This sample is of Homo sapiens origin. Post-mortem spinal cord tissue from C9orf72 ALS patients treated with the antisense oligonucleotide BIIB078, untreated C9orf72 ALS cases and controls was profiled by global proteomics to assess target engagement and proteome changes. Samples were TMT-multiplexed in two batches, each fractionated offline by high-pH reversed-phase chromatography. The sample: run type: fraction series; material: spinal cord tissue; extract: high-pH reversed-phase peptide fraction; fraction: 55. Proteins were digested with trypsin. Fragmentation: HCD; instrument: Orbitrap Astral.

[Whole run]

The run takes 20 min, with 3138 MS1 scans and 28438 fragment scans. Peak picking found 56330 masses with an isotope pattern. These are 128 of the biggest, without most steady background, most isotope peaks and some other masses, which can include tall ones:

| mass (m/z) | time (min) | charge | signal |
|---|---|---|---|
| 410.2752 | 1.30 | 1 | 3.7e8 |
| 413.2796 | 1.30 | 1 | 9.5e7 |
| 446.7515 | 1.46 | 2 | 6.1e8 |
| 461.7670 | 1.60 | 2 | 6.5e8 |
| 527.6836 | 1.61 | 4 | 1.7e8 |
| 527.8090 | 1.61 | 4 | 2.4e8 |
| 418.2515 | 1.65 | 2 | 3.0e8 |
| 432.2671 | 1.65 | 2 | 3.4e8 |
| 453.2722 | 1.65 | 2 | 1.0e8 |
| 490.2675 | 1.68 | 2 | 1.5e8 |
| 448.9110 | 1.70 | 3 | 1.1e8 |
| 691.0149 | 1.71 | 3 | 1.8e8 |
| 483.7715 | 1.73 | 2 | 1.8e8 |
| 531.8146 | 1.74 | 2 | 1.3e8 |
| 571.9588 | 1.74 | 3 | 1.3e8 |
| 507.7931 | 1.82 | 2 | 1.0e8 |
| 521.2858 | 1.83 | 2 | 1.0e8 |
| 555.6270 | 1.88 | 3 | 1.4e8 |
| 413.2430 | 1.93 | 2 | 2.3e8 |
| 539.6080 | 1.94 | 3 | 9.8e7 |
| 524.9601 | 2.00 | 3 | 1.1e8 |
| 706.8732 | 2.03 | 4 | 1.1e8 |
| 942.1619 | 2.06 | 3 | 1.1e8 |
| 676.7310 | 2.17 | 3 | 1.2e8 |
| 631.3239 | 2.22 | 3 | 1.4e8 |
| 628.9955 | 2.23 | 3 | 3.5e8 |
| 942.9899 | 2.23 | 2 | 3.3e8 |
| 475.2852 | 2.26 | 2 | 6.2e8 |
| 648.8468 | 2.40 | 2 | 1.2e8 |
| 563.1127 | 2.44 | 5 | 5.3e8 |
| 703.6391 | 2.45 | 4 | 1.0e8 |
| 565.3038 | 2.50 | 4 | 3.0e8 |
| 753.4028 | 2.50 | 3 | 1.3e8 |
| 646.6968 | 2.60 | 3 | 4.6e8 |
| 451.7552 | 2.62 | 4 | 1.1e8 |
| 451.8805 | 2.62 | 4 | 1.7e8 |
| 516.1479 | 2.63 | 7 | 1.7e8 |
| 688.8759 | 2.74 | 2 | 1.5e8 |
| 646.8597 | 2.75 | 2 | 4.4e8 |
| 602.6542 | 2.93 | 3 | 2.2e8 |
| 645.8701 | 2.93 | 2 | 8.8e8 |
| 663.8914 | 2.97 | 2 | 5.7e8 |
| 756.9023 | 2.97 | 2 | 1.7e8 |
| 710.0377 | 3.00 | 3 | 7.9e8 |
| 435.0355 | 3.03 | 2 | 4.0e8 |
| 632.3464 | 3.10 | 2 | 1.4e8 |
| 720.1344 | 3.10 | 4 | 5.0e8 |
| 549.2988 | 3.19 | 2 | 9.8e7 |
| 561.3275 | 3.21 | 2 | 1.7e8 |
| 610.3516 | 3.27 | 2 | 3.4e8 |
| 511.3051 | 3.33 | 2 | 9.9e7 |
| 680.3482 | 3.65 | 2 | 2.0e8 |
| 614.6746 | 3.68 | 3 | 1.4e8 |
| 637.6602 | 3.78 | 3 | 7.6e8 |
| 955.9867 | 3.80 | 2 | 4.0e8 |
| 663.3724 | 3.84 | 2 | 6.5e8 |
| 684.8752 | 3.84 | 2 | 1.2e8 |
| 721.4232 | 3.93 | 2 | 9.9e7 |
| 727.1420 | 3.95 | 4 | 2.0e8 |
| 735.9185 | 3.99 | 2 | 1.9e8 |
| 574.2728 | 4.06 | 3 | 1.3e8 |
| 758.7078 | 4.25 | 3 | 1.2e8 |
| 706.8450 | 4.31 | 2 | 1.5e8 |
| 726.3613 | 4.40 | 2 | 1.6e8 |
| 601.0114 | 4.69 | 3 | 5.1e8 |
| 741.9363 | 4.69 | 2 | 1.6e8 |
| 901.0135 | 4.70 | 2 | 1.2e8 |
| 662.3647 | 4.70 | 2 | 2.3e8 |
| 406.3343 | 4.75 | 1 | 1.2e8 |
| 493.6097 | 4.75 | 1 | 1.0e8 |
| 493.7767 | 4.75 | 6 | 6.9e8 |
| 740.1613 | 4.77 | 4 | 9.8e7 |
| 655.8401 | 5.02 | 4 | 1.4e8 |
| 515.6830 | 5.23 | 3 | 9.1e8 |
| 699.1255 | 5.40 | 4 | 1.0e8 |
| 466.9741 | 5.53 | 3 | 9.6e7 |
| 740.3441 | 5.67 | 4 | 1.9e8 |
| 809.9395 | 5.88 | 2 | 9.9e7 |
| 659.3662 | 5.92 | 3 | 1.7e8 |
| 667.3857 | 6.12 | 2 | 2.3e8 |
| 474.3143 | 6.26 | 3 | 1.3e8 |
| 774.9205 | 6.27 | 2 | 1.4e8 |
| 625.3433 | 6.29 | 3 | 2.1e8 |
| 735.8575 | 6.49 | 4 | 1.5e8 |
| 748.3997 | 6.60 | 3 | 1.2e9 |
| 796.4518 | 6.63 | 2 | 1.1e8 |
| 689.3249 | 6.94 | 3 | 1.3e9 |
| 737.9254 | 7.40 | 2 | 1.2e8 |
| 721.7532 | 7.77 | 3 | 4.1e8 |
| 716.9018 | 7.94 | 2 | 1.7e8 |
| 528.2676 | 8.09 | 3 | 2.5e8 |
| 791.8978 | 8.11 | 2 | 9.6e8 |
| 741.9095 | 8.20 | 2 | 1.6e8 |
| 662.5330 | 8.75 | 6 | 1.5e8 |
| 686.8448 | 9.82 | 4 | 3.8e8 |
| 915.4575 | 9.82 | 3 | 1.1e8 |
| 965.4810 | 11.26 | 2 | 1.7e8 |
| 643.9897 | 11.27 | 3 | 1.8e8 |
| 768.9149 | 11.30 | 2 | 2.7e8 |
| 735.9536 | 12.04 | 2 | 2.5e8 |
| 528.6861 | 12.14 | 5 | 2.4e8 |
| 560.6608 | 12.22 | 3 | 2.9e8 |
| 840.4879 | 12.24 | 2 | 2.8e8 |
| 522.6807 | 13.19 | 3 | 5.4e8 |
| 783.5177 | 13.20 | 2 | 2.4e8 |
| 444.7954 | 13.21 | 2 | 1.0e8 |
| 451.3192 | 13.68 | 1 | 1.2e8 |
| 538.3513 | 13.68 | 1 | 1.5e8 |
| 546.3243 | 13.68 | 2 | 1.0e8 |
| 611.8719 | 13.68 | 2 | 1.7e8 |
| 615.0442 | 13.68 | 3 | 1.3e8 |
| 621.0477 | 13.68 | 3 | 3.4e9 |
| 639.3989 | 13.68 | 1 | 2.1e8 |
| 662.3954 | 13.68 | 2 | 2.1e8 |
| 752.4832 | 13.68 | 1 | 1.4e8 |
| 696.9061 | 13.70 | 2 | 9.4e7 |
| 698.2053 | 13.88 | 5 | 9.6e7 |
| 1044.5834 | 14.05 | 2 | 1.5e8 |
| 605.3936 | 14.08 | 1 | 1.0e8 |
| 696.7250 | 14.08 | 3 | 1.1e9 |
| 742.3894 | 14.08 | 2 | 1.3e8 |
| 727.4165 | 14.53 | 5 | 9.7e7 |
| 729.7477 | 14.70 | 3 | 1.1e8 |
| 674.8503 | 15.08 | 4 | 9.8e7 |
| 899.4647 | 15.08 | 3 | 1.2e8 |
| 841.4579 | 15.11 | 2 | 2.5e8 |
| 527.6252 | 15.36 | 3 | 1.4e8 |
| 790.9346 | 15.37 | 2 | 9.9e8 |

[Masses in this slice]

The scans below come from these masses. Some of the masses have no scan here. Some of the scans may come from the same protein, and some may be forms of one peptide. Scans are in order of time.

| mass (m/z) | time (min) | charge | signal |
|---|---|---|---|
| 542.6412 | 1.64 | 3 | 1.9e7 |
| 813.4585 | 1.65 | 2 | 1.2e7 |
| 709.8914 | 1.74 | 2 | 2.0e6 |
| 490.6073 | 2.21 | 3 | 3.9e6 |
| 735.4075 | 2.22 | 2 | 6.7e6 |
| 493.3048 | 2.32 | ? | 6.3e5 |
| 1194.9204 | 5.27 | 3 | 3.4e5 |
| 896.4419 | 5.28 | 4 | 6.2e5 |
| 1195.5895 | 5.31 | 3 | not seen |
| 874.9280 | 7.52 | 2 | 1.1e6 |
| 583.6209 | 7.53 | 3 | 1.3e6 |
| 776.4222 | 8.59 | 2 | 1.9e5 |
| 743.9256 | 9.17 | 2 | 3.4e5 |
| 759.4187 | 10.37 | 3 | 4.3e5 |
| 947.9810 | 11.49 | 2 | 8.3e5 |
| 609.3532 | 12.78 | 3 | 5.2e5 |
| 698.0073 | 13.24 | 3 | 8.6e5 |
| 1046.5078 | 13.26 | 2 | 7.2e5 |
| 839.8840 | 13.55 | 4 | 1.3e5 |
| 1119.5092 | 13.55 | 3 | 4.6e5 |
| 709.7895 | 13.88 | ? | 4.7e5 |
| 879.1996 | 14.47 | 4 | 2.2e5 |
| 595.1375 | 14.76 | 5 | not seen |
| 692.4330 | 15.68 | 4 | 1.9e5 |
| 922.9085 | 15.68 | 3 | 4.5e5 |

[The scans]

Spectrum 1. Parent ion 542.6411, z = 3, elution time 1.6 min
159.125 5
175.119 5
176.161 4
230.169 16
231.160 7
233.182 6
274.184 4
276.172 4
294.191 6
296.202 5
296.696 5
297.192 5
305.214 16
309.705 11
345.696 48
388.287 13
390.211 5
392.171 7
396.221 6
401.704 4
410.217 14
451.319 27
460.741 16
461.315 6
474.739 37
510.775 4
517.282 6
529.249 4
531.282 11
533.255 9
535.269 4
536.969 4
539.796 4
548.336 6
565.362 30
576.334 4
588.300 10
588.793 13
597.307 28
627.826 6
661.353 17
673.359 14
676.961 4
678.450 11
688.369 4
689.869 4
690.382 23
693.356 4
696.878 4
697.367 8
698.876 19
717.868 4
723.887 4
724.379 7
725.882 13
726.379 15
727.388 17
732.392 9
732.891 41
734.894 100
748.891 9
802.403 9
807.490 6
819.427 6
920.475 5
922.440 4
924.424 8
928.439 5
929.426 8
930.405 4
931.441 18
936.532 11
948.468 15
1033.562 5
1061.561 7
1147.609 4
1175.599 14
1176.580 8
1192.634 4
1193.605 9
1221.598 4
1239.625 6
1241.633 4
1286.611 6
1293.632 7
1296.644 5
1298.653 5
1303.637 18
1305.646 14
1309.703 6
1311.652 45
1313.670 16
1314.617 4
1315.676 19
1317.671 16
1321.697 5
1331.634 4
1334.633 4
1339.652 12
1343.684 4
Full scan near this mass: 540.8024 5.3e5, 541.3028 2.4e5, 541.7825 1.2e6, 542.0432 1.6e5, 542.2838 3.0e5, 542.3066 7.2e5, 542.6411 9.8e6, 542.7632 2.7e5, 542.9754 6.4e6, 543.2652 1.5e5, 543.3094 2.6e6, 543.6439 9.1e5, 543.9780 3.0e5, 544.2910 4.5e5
Candidate: (+304.21)-RNDEELNK(+304.21)
Reliability: firm
Peaks accounted for: 231.16 = b1^2+ | 305.21 = tag ion | 345.70 = b3^2+ | 401.70 = b4-17^2+ | 410.22 = b4^2+ | 451.32 = y1 | 461.32 = b1 | 474.74 = b5^2+ | 517.28 = y6-18^2+ | 531.28 = b6^2+ | 536.97 = prec-17^3+ | 548.34 = y2-17 | 565.36 = y2 | 588.30 = b7^2+ | 673.36 = b3-17 | 678.45 = y3 | 690.38 = b3 | 802.40 = b4-17 | 807.49 = y4 | 819.43 = b4 | 920.48 = a5 | 931.44 = b5-17 | 936.53 = y5 | 948.47 = b5 | 1033.56 = a6 | 1061.56 = b6 | 1147.61 = a7 | 1175.60 = b7

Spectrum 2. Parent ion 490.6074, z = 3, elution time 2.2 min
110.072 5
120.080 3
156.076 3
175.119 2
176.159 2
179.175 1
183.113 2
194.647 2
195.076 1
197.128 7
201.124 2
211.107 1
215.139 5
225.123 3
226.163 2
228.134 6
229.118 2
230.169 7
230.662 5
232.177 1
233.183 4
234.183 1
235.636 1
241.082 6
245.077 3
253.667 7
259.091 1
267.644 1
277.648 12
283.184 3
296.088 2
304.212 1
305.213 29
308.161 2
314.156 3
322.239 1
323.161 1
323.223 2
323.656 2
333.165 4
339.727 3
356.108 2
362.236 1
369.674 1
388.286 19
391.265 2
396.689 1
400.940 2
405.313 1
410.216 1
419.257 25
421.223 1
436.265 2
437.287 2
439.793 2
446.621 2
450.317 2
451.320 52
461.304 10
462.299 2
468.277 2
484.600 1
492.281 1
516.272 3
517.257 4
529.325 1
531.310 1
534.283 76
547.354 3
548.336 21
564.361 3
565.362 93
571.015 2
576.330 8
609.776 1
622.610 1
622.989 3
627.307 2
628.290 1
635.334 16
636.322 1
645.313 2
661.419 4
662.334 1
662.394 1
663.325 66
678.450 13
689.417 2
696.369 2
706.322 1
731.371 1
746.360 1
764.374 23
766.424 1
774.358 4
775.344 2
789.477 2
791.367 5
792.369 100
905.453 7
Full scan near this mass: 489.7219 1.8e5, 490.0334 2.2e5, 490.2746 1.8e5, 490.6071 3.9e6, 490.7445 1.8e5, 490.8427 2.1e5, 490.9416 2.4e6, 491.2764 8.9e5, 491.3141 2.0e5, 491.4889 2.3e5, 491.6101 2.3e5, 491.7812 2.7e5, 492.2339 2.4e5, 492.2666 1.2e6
Compared with scan 1, the neutral mass is about 156.10 Da lighter. Shared peaks include that scan's y1, y2 and y3. Moved by the same mass: scan 1's b3 to 534.28 (b2 here), b4 to 663.33 (b3 here), b5 to 792.37 (b4 here), b6 to 905.45 (b5 here).
Candidate: (+304.21)-NDEELNK(+304.21)
Reliability: firm
Peaks accounted for: 226.16 = y1^2+ | 228.13 = int LN | 241.08 = int EE-18 | 245.08 = int DE | 259.09 = int EE | 283.18 = y2^2+ | 305.21 = tag ion | 339.73 = y3^2+ | 391.27 = a1 | 419.26 = b1 | 451.32 = y1 | 484.60 = prec-18^3+ | 516.27 = b2-18 | 517.26 = b2-17 | 534.28 = b2 | 547.35 = y2-18 | 548.34 = y2-17 | 565.36 = y2 | 635.33 = a3 | 645.31 = b3-18 | 661.42 = y3-17 | 663.33 = b3 | 678.45 = y3 | 764.37 = a4 | 774.36 = b4-18 | 775.34 = b4-17 | 789.48 = y4-18 | 792.37 = b4 | 905.45 = b5

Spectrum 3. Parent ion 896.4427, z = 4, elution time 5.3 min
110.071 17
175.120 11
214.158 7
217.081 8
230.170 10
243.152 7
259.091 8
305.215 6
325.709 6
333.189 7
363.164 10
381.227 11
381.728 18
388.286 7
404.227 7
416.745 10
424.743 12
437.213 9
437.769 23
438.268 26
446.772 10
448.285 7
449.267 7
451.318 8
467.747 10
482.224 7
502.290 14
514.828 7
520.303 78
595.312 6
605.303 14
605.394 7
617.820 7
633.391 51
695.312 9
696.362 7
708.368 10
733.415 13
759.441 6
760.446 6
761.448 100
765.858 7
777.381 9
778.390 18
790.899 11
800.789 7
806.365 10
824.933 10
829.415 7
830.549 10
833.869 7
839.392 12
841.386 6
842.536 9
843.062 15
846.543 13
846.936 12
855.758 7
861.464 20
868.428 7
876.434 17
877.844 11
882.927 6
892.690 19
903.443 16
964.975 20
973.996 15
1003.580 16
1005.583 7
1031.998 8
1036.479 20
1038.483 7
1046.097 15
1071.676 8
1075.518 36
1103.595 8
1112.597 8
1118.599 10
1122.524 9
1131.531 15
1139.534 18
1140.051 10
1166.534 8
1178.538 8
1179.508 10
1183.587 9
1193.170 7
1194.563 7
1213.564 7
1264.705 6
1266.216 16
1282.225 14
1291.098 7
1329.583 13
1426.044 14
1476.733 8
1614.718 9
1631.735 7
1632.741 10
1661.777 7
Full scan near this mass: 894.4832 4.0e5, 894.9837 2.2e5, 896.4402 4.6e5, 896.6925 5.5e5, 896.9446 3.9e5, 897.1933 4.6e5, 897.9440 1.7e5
Candidate: (+304.21)-SGALQIESSEESDQGK(+304.21)YEC(+57.02)VATNSAGTR
Reliability: good
Peaks accounted for: 175.12 = y1 | 305.22 = tag ion | 333.19 = y3 | 404.23 = y4 | 449.27 = b2 | 502.29 = b3-18 | 520.30 = b3 | 605.30 = y6 | 605.39 = a4 | 633.39 = b4 | 733.42 = int DQGK(+304.21) | 761.45 = b5 | 777.38 = y8 | 964.98 = y15-17^2+ | 1003.58 = b7 | 1036.48 = y10 | 1194.56 = y19-18^2+

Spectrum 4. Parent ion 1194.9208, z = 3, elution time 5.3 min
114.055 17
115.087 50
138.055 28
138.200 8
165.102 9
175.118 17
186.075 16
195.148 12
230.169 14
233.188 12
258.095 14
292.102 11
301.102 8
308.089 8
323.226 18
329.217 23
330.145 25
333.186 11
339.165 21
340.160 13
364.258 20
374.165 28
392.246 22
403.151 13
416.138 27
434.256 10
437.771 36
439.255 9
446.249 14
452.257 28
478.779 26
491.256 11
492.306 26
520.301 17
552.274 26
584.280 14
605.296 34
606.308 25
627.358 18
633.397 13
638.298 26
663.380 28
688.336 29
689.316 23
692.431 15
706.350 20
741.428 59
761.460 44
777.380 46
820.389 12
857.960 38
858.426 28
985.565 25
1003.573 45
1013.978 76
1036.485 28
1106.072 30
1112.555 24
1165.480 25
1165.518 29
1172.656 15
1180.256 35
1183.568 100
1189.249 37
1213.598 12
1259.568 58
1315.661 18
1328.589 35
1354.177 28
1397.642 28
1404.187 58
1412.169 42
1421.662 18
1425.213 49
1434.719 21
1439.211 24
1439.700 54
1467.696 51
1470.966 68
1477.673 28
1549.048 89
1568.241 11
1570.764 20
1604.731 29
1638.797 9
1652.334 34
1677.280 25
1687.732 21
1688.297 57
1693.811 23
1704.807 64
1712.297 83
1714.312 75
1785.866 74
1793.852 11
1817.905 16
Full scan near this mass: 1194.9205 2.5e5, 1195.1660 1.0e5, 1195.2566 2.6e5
Same neutral mass as scan 3, at another charge and at about the same time. The peaks in common include scan 3's b4, b5, b7, y1, y3, y6, y8 and y10.
Candidate: (+304.21)-SGALQIESSEESDQGK(+304.21)YEC(+57.02)VATNSAGTR
Reliability: firm
Peaks accounted for: 175.12 = y1 | 333.19 = y3 | 364.26 = a1 | 374.17 = int ATNS | 392.25 = b1 | 491.26 = y5 | 492.31 = a3 | 520.30 = b3 | 605.30 = y6 | 633.40 = b4 | 688.34 = y7-18 | 689.32 = y7-17 | 706.35 = y7 | 761.46 = b5 | 777.38 = y8 | 858.43 = y9-18 | 985.57 = b7-18 | 1003.57 = b7 | 1036.49 = y10 | 1165.52 = y11 | 1189.25 = prec-17^3+ | 1328.59 = y12 | 1354.18 = b19^2+ | 1439.21 = b21^2+ | 1704.81 = b27^2+ | 1817.91 = y14

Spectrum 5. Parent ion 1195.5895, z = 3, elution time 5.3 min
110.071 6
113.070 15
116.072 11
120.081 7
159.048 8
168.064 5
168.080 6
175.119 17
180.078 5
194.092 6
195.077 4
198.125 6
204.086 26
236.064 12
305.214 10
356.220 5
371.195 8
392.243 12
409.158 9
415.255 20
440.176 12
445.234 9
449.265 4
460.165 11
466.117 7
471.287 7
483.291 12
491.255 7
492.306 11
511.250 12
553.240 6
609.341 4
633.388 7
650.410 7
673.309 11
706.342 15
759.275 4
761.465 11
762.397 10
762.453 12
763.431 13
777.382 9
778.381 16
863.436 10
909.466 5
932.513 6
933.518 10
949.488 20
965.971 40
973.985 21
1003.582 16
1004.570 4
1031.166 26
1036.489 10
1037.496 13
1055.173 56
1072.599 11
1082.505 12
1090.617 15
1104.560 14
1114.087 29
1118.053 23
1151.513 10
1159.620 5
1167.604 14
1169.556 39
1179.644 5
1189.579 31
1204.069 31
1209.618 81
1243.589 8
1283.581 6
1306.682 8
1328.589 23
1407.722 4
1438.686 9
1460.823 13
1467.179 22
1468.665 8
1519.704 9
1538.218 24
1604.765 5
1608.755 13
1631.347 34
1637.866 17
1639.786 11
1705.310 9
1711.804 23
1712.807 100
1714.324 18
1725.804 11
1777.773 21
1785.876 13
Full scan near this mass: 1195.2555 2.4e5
Candidate: (+304.21)-SGALQIESSEESDQGK(+304.21)YEC(+57.02)VATNSAGTR via the M+2 peak
Reliability: firm
Peaks accounted for: 175.12 = y1 | 305.21 = tag ion | 371.20 = int QIE | 392.24 = b1 | 449.27 = b2 | 460.17 = int ESDQ | 491.26 = y5 | 492.31 = a3 | 633.39 = b4 | 706.34 = y7 | 777.38 = y8 | 778.38 = y8 isotope | 909.47 = y14^2+ | 1003.58 = b7 | 1036.49 = y10 | 1037.50 = y10 isotope | 1072.60 = b8-18 | 1090.62 = b8 | 1159.62 = b9-18 | 1209.62 = b17^2+ | 1306.68 = b10 | 1328.59 = y12 | 1467.18 = y24-17^2+ | 1538.22 = b23-17^2+

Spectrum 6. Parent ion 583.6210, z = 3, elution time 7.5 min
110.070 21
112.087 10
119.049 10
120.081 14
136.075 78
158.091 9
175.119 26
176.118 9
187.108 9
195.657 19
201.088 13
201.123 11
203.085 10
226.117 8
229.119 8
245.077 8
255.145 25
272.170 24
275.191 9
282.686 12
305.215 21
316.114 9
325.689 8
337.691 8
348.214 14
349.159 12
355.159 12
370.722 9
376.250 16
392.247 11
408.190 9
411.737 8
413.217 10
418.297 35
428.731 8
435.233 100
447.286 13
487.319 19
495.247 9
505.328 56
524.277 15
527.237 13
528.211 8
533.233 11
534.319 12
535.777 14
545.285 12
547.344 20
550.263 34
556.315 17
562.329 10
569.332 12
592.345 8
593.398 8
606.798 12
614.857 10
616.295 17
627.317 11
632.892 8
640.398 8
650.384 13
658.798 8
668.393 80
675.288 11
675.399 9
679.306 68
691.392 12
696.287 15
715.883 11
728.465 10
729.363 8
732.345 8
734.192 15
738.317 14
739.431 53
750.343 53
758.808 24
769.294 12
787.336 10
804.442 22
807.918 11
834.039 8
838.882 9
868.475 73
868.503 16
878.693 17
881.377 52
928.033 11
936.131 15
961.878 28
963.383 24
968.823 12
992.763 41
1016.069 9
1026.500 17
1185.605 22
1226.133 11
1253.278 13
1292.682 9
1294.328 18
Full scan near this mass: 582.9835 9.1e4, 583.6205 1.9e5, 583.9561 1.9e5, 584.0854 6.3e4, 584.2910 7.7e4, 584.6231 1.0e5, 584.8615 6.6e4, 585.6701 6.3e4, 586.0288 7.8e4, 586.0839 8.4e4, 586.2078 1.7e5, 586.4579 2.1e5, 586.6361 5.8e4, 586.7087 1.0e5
Candidate: (+304.21)-LSYAEMAEDYPR
Reliability: firm
Peaks accounted for: 112.09 = imm(R-17) | 136.08 = imm(Y) | 158.09 = y1-17 | 175.12 = y1 | 201.09 = int AE | 203.09 = int MA | 245.08 = int ED | 255.15 = y2-17 | 272.17 = y2 | 305.22 = tag ion | 316.11 = int AED | 418.30 = b1 | 435.23 = y3 | 487.32 = b2-18 | 505.33 = b2 | 533.23 = y4-17 | 550.26 = y4 | 640.40 = a3 | 650.38 = b3-18 | 668.39 = b3 | 679.31 = y5 | 732.35 = y6-18 | 739.43 = b4 | 750.34 = y6 | 868.48 = b5 | 881.38 = y7

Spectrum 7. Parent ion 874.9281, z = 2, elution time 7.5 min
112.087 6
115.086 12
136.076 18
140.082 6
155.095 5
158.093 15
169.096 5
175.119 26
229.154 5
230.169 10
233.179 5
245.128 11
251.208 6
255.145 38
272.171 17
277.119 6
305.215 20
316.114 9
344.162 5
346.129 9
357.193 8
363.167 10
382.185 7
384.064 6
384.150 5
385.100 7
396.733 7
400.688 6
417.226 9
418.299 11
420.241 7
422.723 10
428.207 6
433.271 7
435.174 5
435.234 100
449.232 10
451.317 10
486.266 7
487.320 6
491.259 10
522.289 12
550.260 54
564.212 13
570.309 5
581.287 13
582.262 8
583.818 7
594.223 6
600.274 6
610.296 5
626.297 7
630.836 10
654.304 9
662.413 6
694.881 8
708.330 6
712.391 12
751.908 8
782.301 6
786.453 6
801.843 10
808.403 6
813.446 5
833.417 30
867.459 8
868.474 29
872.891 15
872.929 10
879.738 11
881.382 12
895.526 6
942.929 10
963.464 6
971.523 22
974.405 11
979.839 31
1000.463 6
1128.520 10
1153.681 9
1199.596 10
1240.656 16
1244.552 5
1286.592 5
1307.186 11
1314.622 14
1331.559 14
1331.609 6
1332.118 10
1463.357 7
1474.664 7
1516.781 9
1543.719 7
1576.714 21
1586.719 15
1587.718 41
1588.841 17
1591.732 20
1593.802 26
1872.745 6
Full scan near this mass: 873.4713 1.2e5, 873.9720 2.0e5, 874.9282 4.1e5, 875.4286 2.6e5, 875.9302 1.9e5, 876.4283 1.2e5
The same neutral mass as scan 6, in a different charge state and at about the same time. Shared peaks include scan 6's b1, b5, y1, y2, y3, y4 and y7.
Candidate: (+304.21)-LSYAEMAEDYPR
Reliability: firm
Peaks accounted for: 112.09 = imm(R-17) | 136.08 = imm(Y) | 158.09 = y1-17 | 175.12 = y1 | 255.15 = y2-17 | 272.17 = y2 | 305.22 = tag ion | 316.11 = int AED | 417.23 = y3-18 | 418.30 = b1 | 435.23 = y3 | 487.32 = b2-18 | 550.26 = y4 | 868.47 = b5 | 881.38 = y7 | 1199.60 = b8 | 1314.62 = b9 | 1331.56 = y11

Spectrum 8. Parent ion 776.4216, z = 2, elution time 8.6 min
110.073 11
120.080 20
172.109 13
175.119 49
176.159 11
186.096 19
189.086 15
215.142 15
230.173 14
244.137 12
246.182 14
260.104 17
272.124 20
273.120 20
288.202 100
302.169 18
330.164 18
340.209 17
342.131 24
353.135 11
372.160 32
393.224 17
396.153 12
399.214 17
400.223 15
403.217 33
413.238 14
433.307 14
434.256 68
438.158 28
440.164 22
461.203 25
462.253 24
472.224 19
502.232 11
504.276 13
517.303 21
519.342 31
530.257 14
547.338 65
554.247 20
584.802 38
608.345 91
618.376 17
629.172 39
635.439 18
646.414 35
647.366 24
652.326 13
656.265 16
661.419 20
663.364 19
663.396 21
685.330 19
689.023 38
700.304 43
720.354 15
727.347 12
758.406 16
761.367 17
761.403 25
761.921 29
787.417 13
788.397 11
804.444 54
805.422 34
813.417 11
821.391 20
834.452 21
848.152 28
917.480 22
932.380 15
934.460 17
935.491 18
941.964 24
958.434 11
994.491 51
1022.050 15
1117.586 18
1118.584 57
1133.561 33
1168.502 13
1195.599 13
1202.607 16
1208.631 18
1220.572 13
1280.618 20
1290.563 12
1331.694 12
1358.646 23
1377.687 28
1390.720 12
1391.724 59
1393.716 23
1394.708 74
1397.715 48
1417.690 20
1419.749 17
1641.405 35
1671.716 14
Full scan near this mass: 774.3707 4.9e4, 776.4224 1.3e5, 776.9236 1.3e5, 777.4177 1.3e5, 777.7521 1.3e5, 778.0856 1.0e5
Candidate: (+304.21)-EIAEGMISEIR
Reliability: firm
Peaks accounted for: 175.12 = y1 | 288.20 = y2 | 330.16 = int ISE | 400.22 = y3-17 | 403.22 = y7^2+ | 434.26 = b1 | 461.20 = int MISE | 504.28 = y4 | 519.34 = a2 | 547.34 = b2 | 618.38 = b3 | 787.42 = y7-18 | 788.40 = y7-17 | 804.44 = b5 | 805.42 = y7 | 917.48 = b6-18 | 934.46 = y8 | 935.49 = b6 | 1117.59 = b8-18 | 1118.58 = y10

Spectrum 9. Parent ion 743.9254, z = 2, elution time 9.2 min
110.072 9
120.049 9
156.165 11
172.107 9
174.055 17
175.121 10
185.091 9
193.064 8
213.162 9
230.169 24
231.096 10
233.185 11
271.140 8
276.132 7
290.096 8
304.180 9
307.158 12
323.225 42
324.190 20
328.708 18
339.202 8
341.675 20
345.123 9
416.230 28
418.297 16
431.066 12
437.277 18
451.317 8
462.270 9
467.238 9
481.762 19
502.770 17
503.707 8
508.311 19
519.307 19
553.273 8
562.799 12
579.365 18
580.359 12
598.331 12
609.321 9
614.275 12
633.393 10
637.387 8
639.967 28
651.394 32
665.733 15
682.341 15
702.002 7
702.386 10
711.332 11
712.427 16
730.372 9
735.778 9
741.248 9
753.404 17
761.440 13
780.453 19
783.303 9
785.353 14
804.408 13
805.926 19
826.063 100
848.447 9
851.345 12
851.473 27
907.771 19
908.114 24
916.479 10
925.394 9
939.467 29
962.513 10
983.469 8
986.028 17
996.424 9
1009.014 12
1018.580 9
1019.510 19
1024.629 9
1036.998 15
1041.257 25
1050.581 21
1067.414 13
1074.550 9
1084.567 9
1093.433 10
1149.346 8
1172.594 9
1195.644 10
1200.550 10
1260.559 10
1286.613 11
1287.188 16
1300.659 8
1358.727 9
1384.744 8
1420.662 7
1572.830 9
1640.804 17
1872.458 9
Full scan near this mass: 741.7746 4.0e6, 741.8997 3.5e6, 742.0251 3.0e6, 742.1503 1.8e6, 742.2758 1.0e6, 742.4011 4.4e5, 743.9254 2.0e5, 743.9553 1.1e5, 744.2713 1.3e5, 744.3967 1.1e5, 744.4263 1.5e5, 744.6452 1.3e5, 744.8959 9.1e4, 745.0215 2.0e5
Candidate: (+304.21)-M(+15.99)IAAEAEK(+304.21)
Reliability: good
Peaks accounted for: 451.32 = y1 | 580.36 = y2 | 651.39 = y3 | 851.47 = y5

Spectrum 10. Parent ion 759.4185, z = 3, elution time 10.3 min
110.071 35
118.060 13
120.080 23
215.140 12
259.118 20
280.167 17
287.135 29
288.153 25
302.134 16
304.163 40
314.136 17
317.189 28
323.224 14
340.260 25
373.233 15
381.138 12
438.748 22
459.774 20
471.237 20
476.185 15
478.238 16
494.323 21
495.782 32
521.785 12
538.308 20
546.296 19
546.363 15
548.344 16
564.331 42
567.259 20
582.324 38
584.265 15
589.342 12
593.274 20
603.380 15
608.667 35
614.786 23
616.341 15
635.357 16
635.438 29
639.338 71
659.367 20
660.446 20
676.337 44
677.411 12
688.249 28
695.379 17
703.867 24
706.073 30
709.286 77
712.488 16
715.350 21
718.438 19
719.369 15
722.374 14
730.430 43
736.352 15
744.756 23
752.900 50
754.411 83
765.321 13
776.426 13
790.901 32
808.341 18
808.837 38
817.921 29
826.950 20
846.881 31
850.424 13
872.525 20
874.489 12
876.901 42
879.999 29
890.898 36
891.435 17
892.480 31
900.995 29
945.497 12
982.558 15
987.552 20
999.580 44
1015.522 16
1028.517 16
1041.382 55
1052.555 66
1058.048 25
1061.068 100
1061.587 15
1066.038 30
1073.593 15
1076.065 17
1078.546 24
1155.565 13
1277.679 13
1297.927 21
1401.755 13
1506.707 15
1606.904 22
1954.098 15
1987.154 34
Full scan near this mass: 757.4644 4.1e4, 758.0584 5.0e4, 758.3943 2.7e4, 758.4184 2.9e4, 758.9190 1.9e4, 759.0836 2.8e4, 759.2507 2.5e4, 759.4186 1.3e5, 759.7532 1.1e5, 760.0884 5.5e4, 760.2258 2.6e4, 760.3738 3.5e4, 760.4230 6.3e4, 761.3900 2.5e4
Candidate: (+304.21)-GDRIESLSDQVLLLEER
Reliability: firm
Peaks accounted for: 287.14 = y2-17 | 304.16 = y2 | 317.19 = b3^2+ | 538.31 = b7^2+ | 546.30 = y4 | 616.34 = b3-17 | 639.34 = b9^2+ | 659.37 = y5 | 752.90 = b11^2+ | 945.50 = b6-17 | 982.56 = y8-17 | 999.58 = y8 | 1277.68 = b9 | 1401.76 = y12

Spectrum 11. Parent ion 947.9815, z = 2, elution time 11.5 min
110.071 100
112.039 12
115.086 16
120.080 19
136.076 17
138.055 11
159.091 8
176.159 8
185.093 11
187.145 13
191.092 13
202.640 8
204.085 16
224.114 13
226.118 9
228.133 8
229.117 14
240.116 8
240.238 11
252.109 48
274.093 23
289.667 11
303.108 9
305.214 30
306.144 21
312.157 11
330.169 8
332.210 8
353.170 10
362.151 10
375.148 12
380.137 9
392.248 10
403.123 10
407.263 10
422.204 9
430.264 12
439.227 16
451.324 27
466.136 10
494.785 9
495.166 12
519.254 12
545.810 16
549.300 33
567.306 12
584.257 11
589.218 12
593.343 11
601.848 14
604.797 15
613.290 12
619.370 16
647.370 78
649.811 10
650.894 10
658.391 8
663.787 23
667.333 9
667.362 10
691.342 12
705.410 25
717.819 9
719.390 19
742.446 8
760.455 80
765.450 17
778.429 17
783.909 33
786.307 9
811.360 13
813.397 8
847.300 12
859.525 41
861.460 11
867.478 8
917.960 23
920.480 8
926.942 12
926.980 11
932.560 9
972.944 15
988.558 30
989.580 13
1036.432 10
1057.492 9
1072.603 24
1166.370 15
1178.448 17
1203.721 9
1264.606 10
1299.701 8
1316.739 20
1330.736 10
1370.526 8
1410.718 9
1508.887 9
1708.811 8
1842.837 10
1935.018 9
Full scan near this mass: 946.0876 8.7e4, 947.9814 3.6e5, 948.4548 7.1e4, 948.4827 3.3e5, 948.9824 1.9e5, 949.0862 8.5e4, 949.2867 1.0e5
Candidate: (+304.21)-ENVLVETLNHEMY
Reliability: tentative
Peaks accounted for: 110.07 = imm(H) | 136.08 = imm(Y) | 305.21 = tag ion | 312.16 = int VET-18 | 330.17 = int VET | 619.37 = a3 | 647.37 = b3 | 742.45 = b4-18 | 760.46 = b4 | 859.53 = b5 | 988.56 = b6 | 1036.43 = y8 | 1299.70 = b9-17 | 1316.74 = b9

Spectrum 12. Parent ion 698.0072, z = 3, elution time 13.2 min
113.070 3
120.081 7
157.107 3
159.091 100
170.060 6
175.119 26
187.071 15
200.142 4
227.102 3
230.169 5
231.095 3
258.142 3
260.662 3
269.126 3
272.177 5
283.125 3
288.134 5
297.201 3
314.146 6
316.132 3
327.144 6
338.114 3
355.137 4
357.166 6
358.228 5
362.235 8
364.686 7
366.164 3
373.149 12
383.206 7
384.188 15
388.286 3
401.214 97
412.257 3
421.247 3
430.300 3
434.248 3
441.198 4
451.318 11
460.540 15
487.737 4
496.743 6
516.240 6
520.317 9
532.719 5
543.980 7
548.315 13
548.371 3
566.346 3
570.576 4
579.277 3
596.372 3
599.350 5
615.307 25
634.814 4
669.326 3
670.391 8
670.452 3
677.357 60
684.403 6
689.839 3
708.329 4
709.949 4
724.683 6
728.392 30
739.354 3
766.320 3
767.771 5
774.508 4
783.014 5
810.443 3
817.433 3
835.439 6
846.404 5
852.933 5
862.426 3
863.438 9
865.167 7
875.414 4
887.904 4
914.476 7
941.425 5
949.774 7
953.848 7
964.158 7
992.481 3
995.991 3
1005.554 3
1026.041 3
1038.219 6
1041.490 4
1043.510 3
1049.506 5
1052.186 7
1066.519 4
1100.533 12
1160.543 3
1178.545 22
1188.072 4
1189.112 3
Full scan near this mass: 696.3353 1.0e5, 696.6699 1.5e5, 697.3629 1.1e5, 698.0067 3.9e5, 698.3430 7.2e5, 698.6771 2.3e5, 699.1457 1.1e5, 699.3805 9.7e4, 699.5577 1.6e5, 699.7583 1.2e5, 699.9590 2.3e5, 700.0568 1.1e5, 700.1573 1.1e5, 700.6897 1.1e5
Candidate: (+304.21)-GWEWEGEWIVDPER
Reliability: firm
Peaks accounted for: 157.11 = y1-18 | 159.09 = imm(W) | 175.12 = y1 | 187.07 = int EG | 227.10 = int PE | 288.13 = int WE-28 | 316.13 = int WE | 355.14 = int WEG-18 | 362.24 = b1 | 373.15 = int WEG | 383.21 = y3-18 | 384.19 = y3-17 | 401.21 = y3 | 441.20 = int VDPE | 516.24 = y4 | 520.32 = a2 | 548.32 = b2 | 615.31 = y5 | 677.36 = b3 | 708.33 = y11^2+ | 728.39 = y6 | 835.44 = a4 | 863.44 = b4 | 914.48 = y7 | 992.48 = b5 | 1043.51 = y8 | 1049.51 = b6 | 1100.53 = y9 | 1160.54 = b7-18 | 1178.55 = b7

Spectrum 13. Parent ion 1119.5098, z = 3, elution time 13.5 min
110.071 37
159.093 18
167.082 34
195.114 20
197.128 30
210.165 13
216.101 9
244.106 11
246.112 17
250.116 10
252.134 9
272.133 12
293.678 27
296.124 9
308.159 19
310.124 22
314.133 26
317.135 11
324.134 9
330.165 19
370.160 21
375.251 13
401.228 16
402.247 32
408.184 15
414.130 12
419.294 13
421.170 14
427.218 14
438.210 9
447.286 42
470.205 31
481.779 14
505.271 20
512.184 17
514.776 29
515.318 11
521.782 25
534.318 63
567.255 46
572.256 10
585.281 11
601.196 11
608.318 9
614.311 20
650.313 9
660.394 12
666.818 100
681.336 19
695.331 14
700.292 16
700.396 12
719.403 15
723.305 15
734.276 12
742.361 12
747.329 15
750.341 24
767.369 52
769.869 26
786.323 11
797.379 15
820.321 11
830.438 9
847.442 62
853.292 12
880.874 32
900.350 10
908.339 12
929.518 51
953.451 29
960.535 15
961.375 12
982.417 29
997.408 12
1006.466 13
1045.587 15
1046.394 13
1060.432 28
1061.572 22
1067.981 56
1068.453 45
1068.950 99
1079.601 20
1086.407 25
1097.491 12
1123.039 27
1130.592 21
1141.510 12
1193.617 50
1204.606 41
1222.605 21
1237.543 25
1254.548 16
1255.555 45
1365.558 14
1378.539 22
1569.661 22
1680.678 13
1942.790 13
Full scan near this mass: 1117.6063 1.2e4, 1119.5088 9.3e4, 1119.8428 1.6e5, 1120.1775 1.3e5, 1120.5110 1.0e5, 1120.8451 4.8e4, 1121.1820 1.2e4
Candidate: (+304.21)-AASPSELTC(+57.02)PPGWEWEDDAWSYDINR
Reliability: good
Peaks accounted for: 159.09 = imm(W) | 252.13 = int PPG | 272.13 = y2-17 | 296.12 = int PSE-18 | 314.13 = int PSE | 330.17 = int SEL | 402.25 = y3 | 419.29 = a2 | 427.22 = int PSEL | 447.29 = b2 | 470.21 = int PGWE | 534.32 = b3 | 567.26 = int PPGWE | 700.40 = b5-18 | 750.34 = y6-17 | 767.37 = y6 | 847.44 = b6 | 953.45 = y7 | 960.54 = b7 | 1006.47 = y8-18 | 1061.57 = b8 | 1068.45 = y17^2+ | 1068.95 = y17^2+ isotope | 1254.55 = y10 | 1255.56 = y20^2+ | 1365.56 = y11-18 | 1569.66 = y12 | 1680.68 = y13-18

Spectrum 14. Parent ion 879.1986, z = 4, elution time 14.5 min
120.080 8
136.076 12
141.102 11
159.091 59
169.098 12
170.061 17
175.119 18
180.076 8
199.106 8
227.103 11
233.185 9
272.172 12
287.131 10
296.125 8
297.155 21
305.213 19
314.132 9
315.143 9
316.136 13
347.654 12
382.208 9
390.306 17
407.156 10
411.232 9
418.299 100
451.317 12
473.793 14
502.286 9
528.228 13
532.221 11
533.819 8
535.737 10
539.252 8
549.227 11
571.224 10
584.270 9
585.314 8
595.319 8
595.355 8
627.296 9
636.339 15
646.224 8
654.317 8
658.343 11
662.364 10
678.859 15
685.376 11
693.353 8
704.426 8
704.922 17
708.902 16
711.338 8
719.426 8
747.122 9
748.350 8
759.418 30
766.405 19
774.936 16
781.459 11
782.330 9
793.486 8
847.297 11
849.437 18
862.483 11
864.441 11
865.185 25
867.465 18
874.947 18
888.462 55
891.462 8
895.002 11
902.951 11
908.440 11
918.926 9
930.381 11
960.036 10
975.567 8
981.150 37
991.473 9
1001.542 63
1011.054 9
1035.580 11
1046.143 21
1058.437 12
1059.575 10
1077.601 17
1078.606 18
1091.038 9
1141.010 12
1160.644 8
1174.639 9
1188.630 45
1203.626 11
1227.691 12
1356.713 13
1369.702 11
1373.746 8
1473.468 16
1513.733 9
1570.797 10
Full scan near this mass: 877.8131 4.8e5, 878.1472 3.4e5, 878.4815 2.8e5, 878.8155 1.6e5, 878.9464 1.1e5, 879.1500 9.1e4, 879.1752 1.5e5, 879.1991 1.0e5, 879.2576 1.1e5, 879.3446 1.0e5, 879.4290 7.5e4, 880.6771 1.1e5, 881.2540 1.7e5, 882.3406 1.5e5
Candidate: (+304.21)-IPEDEIWQSEPESVDVPAQ(-17.03)PITTTFLER
Reliability: tentative
Peaks accounted for: 120.08 = imm(F) | 159.09 = imm(W) | 175.12 = y1 | 287.13 = y2-17 | 296.13 = int SEP-18 | 305.21 = tag ion | 314.13 = int SEP | 390.31 = a1 | 418.30 = b1 | 528.23 = int PESVD | 627.30 = int PESVDV | 678.86 = y12^2+ | 759.42 = b4 | 766.41 = y6 | 849.44 = y7-18 | 867.47 = y7 | 874.95 = prec-17^4+ | 888.46 = b5 | 1001.54 = b6 | 1059.58 = y9-18 | 1077.60 = y9 | 1078.61 = y9 isotope | 1091.04 = y20-18^2+ | 1188.63 = y10 | 1356.71 = y12 | 1513.73 = b10-18 | 1570.80 = y14

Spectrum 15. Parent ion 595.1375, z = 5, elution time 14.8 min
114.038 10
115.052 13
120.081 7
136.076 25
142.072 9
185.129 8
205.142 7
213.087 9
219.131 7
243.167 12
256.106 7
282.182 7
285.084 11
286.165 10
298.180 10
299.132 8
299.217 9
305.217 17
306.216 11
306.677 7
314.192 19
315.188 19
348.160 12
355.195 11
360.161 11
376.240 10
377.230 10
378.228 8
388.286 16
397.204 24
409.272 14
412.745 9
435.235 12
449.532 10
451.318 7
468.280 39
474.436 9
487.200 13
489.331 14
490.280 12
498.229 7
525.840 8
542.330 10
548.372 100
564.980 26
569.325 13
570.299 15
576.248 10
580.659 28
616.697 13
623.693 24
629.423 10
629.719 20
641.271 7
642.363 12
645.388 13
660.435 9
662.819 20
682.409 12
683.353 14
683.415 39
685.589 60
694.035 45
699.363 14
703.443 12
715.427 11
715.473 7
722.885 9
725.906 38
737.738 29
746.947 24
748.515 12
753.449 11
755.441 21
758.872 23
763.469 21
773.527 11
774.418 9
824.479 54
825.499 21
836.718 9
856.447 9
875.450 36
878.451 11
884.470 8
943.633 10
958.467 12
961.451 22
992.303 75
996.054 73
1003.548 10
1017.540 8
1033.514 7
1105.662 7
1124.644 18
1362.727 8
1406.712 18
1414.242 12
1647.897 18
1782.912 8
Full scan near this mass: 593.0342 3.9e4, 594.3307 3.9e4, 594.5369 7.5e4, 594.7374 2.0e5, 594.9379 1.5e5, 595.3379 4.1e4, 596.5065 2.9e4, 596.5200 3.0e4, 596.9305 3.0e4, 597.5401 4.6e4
Candidate: (+304.21)-YTIAALLSPYSYSTTAVVTNPK(+304.21) via the M+3 peak
Reliability: good
Peaks accounted for: 136.08 = imm(Y) | 451.32 = y1 | 468.28 = b1 | 548.37 = y2 | 569.33 = b2 | 645.39 = y3-17 | 682.41 = b3 | 683.42 = b3 isotope | 753.45 = b4 | 763.47 = y4 | 824.48 = b5 | 1647.90 = b12

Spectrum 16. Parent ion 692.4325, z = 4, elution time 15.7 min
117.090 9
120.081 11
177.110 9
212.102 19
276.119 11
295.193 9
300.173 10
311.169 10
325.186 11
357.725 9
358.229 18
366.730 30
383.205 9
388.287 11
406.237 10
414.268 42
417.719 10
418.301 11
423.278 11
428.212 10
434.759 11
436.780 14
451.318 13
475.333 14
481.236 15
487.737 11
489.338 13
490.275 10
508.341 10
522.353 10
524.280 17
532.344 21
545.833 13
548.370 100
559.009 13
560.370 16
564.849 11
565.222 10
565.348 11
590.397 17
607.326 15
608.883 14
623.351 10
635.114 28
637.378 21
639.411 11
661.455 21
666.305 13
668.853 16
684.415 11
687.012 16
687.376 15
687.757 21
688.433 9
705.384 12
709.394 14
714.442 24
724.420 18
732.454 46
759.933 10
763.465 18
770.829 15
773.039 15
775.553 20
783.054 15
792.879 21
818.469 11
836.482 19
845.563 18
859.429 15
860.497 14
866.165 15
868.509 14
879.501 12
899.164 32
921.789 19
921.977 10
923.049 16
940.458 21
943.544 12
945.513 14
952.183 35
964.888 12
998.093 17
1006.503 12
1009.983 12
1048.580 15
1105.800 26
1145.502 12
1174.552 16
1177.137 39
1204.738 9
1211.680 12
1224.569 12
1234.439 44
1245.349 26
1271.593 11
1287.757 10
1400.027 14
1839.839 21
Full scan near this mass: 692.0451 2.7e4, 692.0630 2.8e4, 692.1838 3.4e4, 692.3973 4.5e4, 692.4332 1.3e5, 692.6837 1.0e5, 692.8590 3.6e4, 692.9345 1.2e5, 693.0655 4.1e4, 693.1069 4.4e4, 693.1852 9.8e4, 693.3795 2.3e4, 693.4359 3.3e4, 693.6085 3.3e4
Candidate: (+304.21)-LGGVTIAQGGVLPNIQAVLLPK(+304.21)
Reliability: good
Peaks accounted for: 418.30 = b1 | 451.32 = y1 | 532.34 = b3 | 548.37 = y2 | 661.46 = y3 | 714.44 = b5-18 | 732.45 = b5

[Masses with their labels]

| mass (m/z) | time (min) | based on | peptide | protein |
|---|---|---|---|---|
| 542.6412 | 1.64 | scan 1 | (+304.21)-RNDEELNK(+304.21) | H2AC1 (or a close relative) |
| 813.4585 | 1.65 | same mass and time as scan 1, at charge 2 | (+304.21)-RNDEELNK(+304.21) | H2AC1 (or a close relative) |
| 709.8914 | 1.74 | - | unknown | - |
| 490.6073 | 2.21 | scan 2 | (+304.21)-NDEELNK(+304.21) | H2AC1 (or a close relative) |
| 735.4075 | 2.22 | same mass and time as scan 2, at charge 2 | (+304.21)-NDEELNK(+304.21) | H2AC1 (or a close relative) |
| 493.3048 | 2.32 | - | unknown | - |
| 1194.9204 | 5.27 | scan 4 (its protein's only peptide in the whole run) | (+304.21)-SGALQIESSEESDQGK(+304.21)YEC(+57.02)VATNSAGTR | PTPRF (rests on one peptide) |
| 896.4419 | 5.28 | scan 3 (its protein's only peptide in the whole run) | (+304.21)-SGALQIESSEESDQGK(+304.21)YEC(+57.02)VATNSAGTR | PTPRF (rests on one peptide) |
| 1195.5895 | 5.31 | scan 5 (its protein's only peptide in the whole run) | (+304.21)-SGALQIESSEESDQGK(+304.21)YEC(+57.02)VATNSAGTR via the M+2 peak | PTPRF (rests on one peptide) |
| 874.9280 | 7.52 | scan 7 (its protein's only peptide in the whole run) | (+304.21)-LSYAEMAEDYPR | CLCN6 (rests on one peptide) |
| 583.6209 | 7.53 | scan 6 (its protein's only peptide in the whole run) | (+304.21)-LSYAEMAEDYPR | CLCN6 (rests on one peptide) |
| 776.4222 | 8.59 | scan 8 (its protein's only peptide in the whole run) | (+304.21)-EIAEGMISEIR | ECE2 (or a close relative) (rests on one peptide) |
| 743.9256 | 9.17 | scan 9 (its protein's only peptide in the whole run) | (+304.21)-M(+15.99)IAAEAEK(+304.21) | NPHS2 (rests on one peptide) |
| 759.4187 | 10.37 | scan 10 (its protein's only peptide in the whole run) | (+304.21)-GDRIESLSDQVLLLEER | EGFL8 (rests on one peptide) |
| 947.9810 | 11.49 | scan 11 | (+304.21)-ENVLVETLNHEMY (only a guess) | MAOB, if the peptide is right |
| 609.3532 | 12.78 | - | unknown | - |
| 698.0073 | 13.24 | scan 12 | (+304.21)-GWEWEGEWIVDPER | MYOF |
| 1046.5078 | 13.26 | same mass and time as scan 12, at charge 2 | (+304.21)-GWEWEGEWIVDPER | MYOF |
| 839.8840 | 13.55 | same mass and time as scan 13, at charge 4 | (+304.21)-AASPSELTC(+57.02)PPGWEWEDDAWSYDINR | MYOF |
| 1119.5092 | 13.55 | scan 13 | (+304.21)-AASPSELTC(+57.02)PPGWEWEDDAWSYDINR | MYOF |
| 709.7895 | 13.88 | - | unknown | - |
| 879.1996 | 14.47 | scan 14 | (+304.21)-IPEDEIWQSEPESVDVPAQ(-17.03)PITTTFLER (only a guess) | MAOB, if the peptide is right |
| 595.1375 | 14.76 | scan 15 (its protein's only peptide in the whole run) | (+304.21)-YTIAALLSPYSYSTTAVVTNPK(+304.21) via the M+3 peak | TTR (rests on one peptide) |
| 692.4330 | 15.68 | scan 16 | (+304.21)-LGGVTIAQGGVLPNIQAVLLPK(+304.21) | H2AC1 (or a close relative) |
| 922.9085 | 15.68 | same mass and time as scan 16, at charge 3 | (+304.21)-LGGVTIAQGGVLPNIQAVLLPK(+304.21) | H2AC1 (or a close relative) |

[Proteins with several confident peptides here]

- Scans 1, 2 and 16: 3 peptides of Histone H2A type 1-A (H2AC1, Q96QV6). These scans cover residues 89-96 and 98-119 of its 131 residues. Each could also come from a close relative.
- Scans 12 and 13: 2 peptides of Myoferlin (MYOF, Q9NZM1). These scans cover residues 904-917 and 961-986 of its 2061 residues.